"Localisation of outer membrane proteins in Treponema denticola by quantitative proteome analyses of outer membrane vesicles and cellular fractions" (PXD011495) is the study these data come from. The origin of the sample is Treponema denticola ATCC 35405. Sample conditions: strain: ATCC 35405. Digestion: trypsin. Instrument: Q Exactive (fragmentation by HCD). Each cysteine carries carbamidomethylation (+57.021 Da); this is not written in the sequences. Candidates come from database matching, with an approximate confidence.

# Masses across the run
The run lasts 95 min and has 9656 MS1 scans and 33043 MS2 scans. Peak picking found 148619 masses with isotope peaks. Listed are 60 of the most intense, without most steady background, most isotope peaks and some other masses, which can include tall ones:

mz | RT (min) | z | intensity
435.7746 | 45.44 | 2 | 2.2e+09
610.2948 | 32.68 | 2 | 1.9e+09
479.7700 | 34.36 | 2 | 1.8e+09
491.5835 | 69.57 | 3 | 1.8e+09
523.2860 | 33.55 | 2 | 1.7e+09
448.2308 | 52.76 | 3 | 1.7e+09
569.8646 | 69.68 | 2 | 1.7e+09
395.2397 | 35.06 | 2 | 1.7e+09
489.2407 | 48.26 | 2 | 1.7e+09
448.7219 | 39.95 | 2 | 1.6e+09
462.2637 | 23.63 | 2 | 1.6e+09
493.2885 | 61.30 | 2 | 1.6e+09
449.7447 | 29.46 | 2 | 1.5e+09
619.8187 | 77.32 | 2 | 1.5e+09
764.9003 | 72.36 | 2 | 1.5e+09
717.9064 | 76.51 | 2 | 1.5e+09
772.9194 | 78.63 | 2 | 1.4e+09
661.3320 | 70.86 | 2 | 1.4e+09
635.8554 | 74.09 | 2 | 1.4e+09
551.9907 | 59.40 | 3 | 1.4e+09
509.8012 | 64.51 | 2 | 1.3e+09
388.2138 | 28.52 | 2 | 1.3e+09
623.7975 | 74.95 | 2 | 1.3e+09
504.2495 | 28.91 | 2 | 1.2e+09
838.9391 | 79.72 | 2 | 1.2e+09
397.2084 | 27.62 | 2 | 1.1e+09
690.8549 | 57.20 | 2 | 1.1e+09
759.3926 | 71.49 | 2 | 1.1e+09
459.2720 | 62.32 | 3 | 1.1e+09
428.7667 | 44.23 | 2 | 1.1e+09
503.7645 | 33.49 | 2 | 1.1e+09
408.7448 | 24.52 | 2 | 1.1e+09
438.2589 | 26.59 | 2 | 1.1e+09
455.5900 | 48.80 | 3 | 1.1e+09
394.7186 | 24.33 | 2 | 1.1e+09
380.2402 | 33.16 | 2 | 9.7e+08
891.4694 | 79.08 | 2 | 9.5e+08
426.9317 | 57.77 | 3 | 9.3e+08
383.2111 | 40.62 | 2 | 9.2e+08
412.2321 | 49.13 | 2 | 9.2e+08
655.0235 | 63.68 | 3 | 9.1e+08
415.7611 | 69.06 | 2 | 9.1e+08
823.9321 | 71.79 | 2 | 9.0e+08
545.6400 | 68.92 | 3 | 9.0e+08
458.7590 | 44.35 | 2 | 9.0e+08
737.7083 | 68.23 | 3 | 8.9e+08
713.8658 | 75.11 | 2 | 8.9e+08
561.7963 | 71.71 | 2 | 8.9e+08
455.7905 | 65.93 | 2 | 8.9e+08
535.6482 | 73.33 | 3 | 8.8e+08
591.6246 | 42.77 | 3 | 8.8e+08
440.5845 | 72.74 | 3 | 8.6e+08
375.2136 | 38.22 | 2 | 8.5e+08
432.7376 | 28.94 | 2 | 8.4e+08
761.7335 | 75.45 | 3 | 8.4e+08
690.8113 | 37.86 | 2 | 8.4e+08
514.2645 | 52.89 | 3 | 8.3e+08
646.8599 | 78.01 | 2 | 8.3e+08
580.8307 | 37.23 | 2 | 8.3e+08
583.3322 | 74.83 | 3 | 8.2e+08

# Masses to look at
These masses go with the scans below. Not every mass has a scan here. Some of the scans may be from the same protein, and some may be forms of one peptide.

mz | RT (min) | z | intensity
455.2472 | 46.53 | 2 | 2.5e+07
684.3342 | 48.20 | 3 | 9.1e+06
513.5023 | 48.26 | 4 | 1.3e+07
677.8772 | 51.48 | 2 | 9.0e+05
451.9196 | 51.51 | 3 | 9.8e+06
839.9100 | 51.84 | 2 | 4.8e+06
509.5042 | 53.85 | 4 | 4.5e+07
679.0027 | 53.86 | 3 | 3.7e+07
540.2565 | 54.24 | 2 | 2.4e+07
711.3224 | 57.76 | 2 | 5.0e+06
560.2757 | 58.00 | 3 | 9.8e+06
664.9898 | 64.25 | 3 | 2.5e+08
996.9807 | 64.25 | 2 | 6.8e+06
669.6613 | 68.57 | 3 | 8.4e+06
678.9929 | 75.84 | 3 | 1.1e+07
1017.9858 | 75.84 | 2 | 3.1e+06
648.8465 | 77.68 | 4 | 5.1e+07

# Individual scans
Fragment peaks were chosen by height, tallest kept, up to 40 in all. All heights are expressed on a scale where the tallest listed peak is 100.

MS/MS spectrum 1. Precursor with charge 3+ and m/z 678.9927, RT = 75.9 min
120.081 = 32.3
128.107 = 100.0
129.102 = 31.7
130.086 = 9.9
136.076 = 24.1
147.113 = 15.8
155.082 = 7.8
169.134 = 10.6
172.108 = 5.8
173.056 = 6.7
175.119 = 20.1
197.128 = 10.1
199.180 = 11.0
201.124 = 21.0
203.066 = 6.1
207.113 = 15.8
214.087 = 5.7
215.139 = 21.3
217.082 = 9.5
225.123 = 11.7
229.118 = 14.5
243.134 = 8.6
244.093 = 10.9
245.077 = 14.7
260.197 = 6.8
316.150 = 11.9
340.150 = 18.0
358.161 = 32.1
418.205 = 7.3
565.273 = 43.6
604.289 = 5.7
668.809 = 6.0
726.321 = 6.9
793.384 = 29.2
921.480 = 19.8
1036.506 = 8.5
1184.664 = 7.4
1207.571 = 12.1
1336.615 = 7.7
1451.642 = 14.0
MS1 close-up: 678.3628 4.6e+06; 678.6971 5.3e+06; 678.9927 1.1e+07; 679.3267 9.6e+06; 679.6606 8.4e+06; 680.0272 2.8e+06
Interpretation: [+42.0106]-LSDLIDEGNDKLDFNER
Reliability: probable, 85%
Other possibilities: something unlisted (unlikely, 15%)
From: Oligopeptide/dipeptide ABC transporter, peptide-binding protein (TDE_1273, Q73N82)
Fragment assignments: 175.119: y1, 418.205: y3, 565.273: y4, 793.384: y6, 921.480: y7, 1036.506: y8, 1207.571: y10, 604.289: y10 2+, 1336.615: y11, 668.809: y11 2+, 1451.642: y12, 726.321: y12 2+, 243.134: b2, 358.161: b3, 225.123: b2-H2O, 340.150: b3-H2O, 128.107: a1, 215.139: a2, 201.124: int DL-CO, 203.066: int SD, 217.082: int DE-CO, 229.118: int DL, 244.093: int NE, 245.077: int DE, 316.150: int SDL, 120.081: immonium F

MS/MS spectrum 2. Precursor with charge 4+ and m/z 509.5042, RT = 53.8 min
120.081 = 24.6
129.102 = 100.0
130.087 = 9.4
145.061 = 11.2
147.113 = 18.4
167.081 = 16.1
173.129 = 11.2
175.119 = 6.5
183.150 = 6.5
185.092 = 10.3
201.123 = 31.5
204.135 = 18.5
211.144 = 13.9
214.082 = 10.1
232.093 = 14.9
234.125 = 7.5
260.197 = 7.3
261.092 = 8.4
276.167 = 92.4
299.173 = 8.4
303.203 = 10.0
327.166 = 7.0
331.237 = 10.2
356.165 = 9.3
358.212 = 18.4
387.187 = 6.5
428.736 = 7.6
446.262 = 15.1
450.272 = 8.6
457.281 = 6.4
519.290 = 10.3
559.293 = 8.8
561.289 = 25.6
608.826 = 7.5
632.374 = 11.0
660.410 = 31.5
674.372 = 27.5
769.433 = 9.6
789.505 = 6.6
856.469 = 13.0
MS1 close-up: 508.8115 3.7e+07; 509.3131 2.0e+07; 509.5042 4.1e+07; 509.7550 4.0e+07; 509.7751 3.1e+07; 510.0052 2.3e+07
Interpretation: EMIATDSAVNFSHIKDTR
Reliability: confident, 99%
From: Oligopeptide/dipeptide ABC transporter, peptide-binding protein (TDE_1273, Q73N82)
Fragment assignments: 175.119: y1, 276.167: y2, 519.290: y4, 632.374: y5, 769.433: y6, 856.469: y7, 428.736: y7 2+, 559.293: y9 2+, 608.826: y10 2+, 261.092: b2, 356.165: b3-H2O, 120.081: immonium F

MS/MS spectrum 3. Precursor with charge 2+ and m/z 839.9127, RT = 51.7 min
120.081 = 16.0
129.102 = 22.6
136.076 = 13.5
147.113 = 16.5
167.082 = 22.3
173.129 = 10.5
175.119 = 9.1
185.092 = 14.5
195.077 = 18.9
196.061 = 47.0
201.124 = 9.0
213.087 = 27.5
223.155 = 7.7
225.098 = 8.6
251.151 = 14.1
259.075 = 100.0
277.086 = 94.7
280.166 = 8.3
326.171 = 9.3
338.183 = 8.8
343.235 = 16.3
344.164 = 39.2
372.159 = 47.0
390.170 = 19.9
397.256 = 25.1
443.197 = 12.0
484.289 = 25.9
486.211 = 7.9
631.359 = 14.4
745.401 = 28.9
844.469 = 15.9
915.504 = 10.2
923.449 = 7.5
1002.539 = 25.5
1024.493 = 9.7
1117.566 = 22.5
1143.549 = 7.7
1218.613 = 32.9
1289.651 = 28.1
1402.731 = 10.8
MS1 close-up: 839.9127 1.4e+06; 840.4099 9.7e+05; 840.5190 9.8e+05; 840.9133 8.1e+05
Interpretation: EM[+15.9949]IATDSAVNFSHIK
Reliability: confident, 99%
From: Oligopeptide/dipeptide ABC transporter, peptide-binding protein (TDE_1273, Q73N82)
Fragment assignments: 147.113: y1, 397.256: y3, 484.289: y4, 631.359: y5, 745.401: y6, 844.469: y7, 915.504: y8, 1002.539: y9, 1117.566: y10, 1218.613: y11, 1289.651: y12, 1402.731: y13, 277.086: b2, 390.170: b3, 129.102: y1-H2O, 213.087: b2-CH4SO, 259.075: b2-H2O, 326.171: b3-CH4SO, 372.159: b3-H2O, 443.197: b4-H2O, 223.155: int HI-CO, 225.098: int SH, 251.151: int HI, 338.183: int SHI, 486.211: int NFSH, 120.081: immonium F

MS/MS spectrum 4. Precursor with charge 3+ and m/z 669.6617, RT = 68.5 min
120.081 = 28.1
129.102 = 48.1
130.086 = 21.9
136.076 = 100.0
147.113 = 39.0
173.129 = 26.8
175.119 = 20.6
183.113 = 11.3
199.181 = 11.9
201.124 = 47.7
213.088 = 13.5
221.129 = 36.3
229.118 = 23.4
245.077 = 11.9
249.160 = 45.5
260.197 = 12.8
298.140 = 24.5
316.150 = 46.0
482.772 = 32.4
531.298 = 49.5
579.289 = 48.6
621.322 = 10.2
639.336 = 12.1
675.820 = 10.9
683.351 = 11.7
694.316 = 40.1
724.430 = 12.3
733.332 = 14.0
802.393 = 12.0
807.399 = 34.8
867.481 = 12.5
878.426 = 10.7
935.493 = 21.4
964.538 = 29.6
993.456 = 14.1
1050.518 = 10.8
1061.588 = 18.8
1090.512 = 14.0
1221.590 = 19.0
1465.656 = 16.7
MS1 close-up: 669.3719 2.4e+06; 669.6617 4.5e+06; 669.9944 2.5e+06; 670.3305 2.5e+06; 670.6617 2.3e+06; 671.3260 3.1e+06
Interpretation: LSDLIDEGNDKLDFNE[+14.0157]R
Reliability: probable, 85%
Other possibilities: something unlisted (unlikely, 15%)
From: Oligopeptide/dipeptide ABC transporter, peptide-binding protein (TDE_1273, Q73N82)
Fragment assignments: 175.119: y1, 579.289: y4, 694.316: y5, 807.399: y6, 935.493: y7, 1050.518: y8, 1221.590: y10, 675.820: y11 2+, 1465.656: y12, 733.332: y12 2+, 201.124: b2, 316.150: b3, 183.113: b2-H2O, 298.140: b3-H2O, 639.336: b6-H2O, 173.129: a2, 229.118: int DL, 245.077: int DE, 120.081: immonium F

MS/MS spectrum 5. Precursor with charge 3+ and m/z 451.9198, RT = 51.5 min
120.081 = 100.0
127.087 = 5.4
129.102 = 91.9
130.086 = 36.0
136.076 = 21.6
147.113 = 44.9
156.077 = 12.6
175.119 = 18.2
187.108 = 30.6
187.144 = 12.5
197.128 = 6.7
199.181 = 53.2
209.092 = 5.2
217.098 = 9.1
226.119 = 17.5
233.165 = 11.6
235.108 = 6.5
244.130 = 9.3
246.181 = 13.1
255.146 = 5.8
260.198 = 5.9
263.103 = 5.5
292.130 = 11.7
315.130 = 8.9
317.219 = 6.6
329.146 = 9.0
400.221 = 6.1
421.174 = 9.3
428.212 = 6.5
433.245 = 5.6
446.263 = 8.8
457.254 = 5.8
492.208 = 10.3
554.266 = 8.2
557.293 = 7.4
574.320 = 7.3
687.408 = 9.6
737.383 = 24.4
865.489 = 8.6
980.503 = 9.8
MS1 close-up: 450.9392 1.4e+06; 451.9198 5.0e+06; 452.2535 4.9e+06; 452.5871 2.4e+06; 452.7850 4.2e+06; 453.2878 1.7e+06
Interpretation: IIFDKYQEAVK
Reliability: confident, 99%
From: Oligopeptide/dipeptide ABC transporter, peptide-binding protein (TDE_1273, Q73N82)
Fragment assignments: 147.113: y1, 246.181: y2, 317.219: y3, 446.263: y4, 574.320: y5, 737.383: y6, 433.245: y7 2+, 980.503: y8, 129.102: y1-H2O, 130.086: y1-NH3, 557.293: y5-NH3, 199.181: a2, 235.108: int FD-CO, 244.130: int DK, 263.103: int FD, 292.130: int YQ, 329.146: int QEA, 421.174: int YQE, 428.212: int QEAV, 492.208: int YQEA, 120.081: immonium F, 136.076: immonium Y

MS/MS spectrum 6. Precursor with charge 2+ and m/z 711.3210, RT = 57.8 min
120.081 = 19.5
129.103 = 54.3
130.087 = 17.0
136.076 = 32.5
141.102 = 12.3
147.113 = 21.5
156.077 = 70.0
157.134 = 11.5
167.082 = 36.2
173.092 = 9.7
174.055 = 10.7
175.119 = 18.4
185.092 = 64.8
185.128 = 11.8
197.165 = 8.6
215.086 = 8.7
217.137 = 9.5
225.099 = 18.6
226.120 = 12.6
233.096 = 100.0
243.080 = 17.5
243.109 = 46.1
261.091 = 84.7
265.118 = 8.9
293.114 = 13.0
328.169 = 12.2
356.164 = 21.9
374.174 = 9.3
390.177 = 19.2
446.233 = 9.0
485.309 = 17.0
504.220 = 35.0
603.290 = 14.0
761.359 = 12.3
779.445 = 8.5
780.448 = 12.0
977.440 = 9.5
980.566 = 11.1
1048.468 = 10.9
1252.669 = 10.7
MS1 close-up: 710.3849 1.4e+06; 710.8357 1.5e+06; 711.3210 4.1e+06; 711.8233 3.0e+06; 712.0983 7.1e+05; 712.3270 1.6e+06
Relative to scan 2, the neutral mass is about 613.36 Da lighter. The peaks in common include that scan's b2. Shifted by that mass: scan 2's y6 to 156.077 (y1 here), y7 to 243.109 (y2 here).
Interpretation: EMIATDSAVNFSH
Reliability: confident, 99%
From: Oligopeptide/dipeptide ABC transporter, peptide-binding protein (TDE_1273, Q73N82)
Fragment assignments: 156.077: y1, 243.109: y2, 390.177: y3, 504.220: y4, 603.290: y5, 761.359: y7, 977.440: y9, 1048.468: y10, 261.091: b2, 374.174: b3, 225.099: y2-H2O, 243.080: b2-H2O, 356.164: b3-H2O, 233.096: a2, 157.134: int IA-CO, 173.092: int AT, 185.128: int IA, 120.081: immonium F

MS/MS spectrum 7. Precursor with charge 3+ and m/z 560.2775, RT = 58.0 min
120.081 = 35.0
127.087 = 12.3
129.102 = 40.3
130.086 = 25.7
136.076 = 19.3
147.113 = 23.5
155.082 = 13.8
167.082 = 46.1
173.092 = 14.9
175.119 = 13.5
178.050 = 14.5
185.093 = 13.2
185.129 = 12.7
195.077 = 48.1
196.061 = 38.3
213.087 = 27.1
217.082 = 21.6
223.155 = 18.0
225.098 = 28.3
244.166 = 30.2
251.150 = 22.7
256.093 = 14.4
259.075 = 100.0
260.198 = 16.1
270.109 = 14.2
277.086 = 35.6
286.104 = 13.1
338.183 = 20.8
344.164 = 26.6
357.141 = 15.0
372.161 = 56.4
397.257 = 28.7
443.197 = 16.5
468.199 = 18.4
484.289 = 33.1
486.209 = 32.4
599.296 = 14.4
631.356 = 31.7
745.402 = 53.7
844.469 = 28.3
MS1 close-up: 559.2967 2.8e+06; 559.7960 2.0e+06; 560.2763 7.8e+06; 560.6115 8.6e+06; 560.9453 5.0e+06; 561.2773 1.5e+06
Same neutral mass as scan 3, in a different charge state, but 6 min later. The peaks in common include scan 3's b2, y1, y3, y4, y5, y6 and y7.
Interpretation: EM[+15.9949]IATDSAVNFSHIK
Reliability: confident, 99%
From: Oligopeptide/dipeptide ABC transporter, peptide-binding protein (TDE_1273, Q73N82)
Fragment assignments: 147.113: y1, 260.198: y2, 397.257: y3, 484.289: y4, 631.356: y5, 745.402: y6, 844.469: y7, 277.086: b2, 129.102: y1-H2O, 130.086: y1-NH3, 213.087: b2-CH4SO, 259.075: b2-H2O, 372.161: b3-H2O, 443.197: b4-H2O, 155.082: int AT-H2O, 173.092: int AT, 185.129: int IA, 217.082: int TD, 223.155: int HI-CO, 225.098: int SH, 251.150: int HI, 338.183: int SHI, 486.209: int NFSH, 120.081: immonium F

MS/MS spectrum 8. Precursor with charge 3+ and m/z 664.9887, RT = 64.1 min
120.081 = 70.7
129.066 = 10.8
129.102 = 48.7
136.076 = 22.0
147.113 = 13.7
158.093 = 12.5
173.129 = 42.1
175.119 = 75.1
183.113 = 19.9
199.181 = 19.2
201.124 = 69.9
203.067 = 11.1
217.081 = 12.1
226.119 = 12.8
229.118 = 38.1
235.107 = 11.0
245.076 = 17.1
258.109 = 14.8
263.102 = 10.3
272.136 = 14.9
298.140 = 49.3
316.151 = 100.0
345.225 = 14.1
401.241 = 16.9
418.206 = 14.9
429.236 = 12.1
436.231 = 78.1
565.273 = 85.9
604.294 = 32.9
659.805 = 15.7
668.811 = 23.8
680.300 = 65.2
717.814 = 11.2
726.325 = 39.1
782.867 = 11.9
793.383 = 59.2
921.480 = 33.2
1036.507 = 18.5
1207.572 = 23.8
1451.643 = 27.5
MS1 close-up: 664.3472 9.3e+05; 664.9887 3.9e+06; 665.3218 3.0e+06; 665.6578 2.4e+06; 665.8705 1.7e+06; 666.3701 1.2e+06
Compared with scan 4, this peptide measures about 14.02 Da lighter. Recurring here: that scan's b2, b3 and y1. Shifted by that mass: scan 4's y4 to 565.273, y5 to 680.300, y6 to 793.383, y7 to 921.480, y8 to 1036.507.
Interpretation: LSDLIDEGNDKLDFNER
Reliability: confident, 99%
From: Oligopeptide/dipeptide ABC transporter, peptide-binding protein (TDE_1273, Q73N82)
Fragment assignments: 175.119: y1, 418.206: y3, 565.273: y4, 680.300: y5, 793.383: y6, 921.480: y7, 1036.507: y8, 1207.572: y10, 604.294: y10 2+, 668.811: y11 2+, 1451.643: y12, 726.325: y12 2+, 782.867: y13 2+, 201.124: b2, 316.151: b3, 429.236: b4, 158.093: y1-NH3, 659.805: y11-H2O 2+, 717.814: y12-NH3 2+, 183.113: b2-H2O, 298.140: b3-H2O, 173.129: a2, 401.241: a4, 203.067: int SD, 217.081: int DE-CO, 229.118: int DL, 235.107: int DF-CO, 245.076: int DE, 263.102: int DF, 120.081: immonium F

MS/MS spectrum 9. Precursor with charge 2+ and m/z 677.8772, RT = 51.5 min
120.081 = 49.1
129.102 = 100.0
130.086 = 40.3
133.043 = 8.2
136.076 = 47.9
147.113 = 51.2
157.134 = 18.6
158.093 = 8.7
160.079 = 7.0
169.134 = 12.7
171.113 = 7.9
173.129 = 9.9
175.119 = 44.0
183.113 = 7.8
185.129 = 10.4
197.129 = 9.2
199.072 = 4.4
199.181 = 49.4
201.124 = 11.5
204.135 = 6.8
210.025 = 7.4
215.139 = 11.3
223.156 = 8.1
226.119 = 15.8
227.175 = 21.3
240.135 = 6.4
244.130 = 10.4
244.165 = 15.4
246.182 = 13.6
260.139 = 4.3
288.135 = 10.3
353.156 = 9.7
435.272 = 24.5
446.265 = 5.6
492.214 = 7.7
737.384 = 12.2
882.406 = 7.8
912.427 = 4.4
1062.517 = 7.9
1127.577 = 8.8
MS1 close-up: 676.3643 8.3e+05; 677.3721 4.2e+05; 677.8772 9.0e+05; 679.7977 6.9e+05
Interpretation: IIFDKYQEAVK isolated at M+1
Reliability: confident, 99%
From: Oligopeptide/dipeptide ABC transporter, peptide-binding protein (TDE_1273, Q73N82)
Fragment assignments: 147.113: y1, 246.182: y2, 446.265: y4, 737.384: y6, 1127.577: y9, 227.175: b2, 129.102: y1-H2O, 130.086: y1-NH3, 199.181: a2, 171.113: int AV, 244.130: int DK, 120.081: immonium F, 136.076: immonium Y

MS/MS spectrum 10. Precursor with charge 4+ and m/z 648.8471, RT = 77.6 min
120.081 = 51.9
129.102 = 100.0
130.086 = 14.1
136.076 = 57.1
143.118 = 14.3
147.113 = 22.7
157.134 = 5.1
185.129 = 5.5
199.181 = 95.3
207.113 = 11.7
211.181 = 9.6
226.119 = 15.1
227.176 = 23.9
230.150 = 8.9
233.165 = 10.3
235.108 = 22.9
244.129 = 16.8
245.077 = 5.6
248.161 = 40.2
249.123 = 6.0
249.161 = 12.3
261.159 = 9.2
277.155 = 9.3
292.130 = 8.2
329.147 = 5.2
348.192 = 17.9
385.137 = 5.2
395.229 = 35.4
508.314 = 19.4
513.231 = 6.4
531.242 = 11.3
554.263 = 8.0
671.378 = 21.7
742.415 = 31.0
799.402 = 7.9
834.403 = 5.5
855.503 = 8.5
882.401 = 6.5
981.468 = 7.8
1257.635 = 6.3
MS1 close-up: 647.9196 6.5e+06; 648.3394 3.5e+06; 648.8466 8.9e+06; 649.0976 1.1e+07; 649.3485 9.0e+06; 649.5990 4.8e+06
Interpretation: IIFDKYQEAVKDESAIAYLFTK
Reliability: probable, 90%
From: Oligopeptide/dipeptide ABC transporter, peptide-binding protein (TDE_1273, Q73N82)
Fragment assignments: 147.113: y1, 248.161: y2, 395.229: y3, 508.314: y4, 671.378: y5, 742.415: y6, 855.503: y7, 1257.635: y11, 227.176: b2, 129.102: y1-H2O, 130.086: y1-NH3, 230.150: y2-H2O, 199.181: a2, 157.134: int AI-CO, 185.129: int AI, 207.113: int AY-CO, 233.165: int IF-CO, 235.108: int AY, 244.129: int DK, 245.077: int DE, 249.123: int FT, 249.161: int YL-CO, 261.159: int IF, 277.155: int YL, 292.130: int YQ, 329.147: int QEA, 348.192: int IAY, 554.263: int FDKY, 120.081: immonium F, 136.076: immonium Y

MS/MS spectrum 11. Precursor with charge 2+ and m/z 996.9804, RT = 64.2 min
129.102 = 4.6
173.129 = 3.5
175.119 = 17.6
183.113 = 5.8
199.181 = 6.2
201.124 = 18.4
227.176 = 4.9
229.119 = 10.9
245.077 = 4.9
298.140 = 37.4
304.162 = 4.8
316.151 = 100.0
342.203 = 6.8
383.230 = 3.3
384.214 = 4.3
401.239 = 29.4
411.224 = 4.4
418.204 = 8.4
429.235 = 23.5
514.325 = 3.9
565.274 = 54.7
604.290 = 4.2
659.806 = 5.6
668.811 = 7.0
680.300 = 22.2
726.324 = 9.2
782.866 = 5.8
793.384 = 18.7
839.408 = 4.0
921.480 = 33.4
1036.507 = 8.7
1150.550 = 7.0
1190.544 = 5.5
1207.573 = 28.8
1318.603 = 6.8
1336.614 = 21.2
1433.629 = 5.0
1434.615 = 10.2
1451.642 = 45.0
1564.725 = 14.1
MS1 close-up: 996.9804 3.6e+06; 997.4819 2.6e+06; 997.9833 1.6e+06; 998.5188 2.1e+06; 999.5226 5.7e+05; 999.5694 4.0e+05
Same neutral mass as scan 8, at another charge and at about the same time. The peaks in common include that scan's y7, y8, y10, y10 2+, y11 2+, y12, y12 2+ and y13 2+.
Interpretation: LSDLIDEGNDKLDFNER
Reliability: confident, 99%
From: Oligopeptide/dipeptide ABC transporter, peptide-binding protein (TDE_1273, Q73N82)
Fragment assignments: 175.119: y1, 304.162: y2, 418.204: y3, 565.274: y4, 680.300: y5, 793.384: y6, 921.480: y7, 1036.507: y8, 1150.550: y9, 1207.573: y10, 604.290: y10 2+, 1336.614: y11, 668.811: y11 2+, 1451.642: y12, 726.324: y12 2+, 1564.725: y13, 782.866: y13 2+, 839.408: y14 2+, 201.124: b2, 316.151: b3, 429.235: b4, 1190.544: y10-NH3, 1318.603: y11-H2O, 659.806: y11-H2O 2+, 1433.629: y12-H2O, 1434.615: y12-NH3, 183.113: b2-H2O, 298.140: b3-H2O, 411.224: b4-H2O, 173.129: a2, 401.239: a4, 199.181: int LI-CO, 227.176: int LI, 229.119: int DL, 245.077: int DE, 342.203: int DLI

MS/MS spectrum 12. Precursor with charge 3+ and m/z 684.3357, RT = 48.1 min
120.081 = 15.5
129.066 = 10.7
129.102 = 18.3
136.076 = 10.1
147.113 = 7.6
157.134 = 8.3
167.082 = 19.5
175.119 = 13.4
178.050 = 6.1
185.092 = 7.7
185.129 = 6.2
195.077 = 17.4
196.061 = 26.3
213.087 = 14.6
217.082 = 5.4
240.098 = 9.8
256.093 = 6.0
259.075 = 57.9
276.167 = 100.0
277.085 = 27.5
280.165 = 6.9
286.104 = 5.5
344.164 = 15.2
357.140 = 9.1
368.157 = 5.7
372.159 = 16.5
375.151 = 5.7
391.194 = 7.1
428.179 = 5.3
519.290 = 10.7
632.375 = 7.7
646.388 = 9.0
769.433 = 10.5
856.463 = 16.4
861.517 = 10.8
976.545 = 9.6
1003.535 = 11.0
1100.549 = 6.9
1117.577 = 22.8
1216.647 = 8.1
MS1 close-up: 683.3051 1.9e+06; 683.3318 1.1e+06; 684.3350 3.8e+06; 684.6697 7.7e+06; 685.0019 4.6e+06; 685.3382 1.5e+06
Against scan 2, the neutral mass is about 16.00 Da heavier. Recurring here: that scan's y1, y2, y4, y5, y6 and y7. Moved by the same mass: scan 2's b2 to 277.085.
Interpretation: EM[+15.9949]IATDSAVNFSHIKDTR
Reliability: confident, 99%
From: Oligopeptide/dipeptide ABC transporter, peptide-binding protein (TDE_1273, Q73N82)
Fragment assignments: 175.119: y1, 276.167: y2, 391.194: y3, 519.290: y4, 632.375: y5, 769.433: y6, 856.463: y7, 1003.535: y8, 1117.577: y9, 1216.647: y10, 277.085: b2, 1100.549: y9-NH3, 213.087: b2-CH4SO, 259.075: b2-H2O, 372.159: b3-H2O, 157.134: int IA-CO, 185.129: int IA, 217.082: int TD, 375.151: int ATDS, 120.081: immonium F

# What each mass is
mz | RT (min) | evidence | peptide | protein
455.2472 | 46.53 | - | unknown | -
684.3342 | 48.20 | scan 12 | EM[+15.9949]IATDSAVNFSHIKDTR | Oligopeptide/dipeptide ABC transporter, peptide-binding protein (Q73N82)
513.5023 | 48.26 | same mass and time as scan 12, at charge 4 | EM[+15.9949]IATDSAVNFSHIKDTR | Oligopeptide/dipeptide ABC transporter, peptide-binding protein (Q73N82)
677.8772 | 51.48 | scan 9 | IIFDKYQEAVK isolated at M+1 | Oligopeptide/dipeptide ABC transporter, peptide-binding protein (Q73N82)
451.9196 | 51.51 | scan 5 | IIFDKYQEAVK | Oligopeptide/dipeptide ABC transporter, peptide-binding protein (Q73N82)
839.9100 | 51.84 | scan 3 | EM[+15.9949]IATDSAVNFSHIK | Oligopeptide/dipeptide ABC transporter, peptide-binding protein (Q73N82)
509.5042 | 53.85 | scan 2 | EMIATDSAVNFSHIKDTR | Oligopeptide/dipeptide ABC transporter, peptide-binding protein (Q73N82)
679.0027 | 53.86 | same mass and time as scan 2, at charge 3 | EMIATDSAVNFSHIKDTR | Oligopeptide/dipeptide ABC transporter, peptide-binding protein (Q73N82)
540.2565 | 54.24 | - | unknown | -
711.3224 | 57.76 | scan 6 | EMIATDSAVNFSH | Oligopeptide/dipeptide ABC transporter, peptide-binding protein (Q73N82)
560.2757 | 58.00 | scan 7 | EM[+15.9949]IATDSAVNFSHIK | Oligopeptide/dipeptide ABC transporter, peptide-binding protein (Q73N82)
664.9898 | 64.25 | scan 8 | LSDLIDEGNDKLDFNER | Oligopeptide/dipeptide ABC transporter, peptide-binding protein (Q73N82)
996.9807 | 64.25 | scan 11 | LSDLIDEGNDKLDFNER | Oligopeptide/dipeptide ABC transporter, peptide-binding protein (Q73N82)
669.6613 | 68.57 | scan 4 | LSDLIDEGNDKLDFNE[+14.0157]R | Oligopeptide/dipeptide ABC transporter, peptide-binding protein (Q73N82)
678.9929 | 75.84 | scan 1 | [+42.0106]-LSDLIDEGNDKLDFNER | Oligopeptide/dipeptide ABC transporter, peptide-binding protein (Q73N82)
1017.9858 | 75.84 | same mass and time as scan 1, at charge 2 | [+42.0106]-LSDLIDEGNDKLDFNER | Oligopeptide/dipeptide ABC transporter, peptide-binding protein (Q73N82)
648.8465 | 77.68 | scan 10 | IIFDKYQEAVKDESAIAYLFTK | Oligopeptide/dipeptide ABC transporter, peptide-binding protein (Q73N82)

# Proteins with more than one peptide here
- Scans 1, 2, 3, 4, 5, 6, 7, 8, 9, 10, 11 and 12: 6 peptides of Oligopeptide/dipeptide ABC transporter, peptide-binding protein (TDE_1273, Q73N82). These scans cover residues 443-477 and 479-500 of its 531 residues.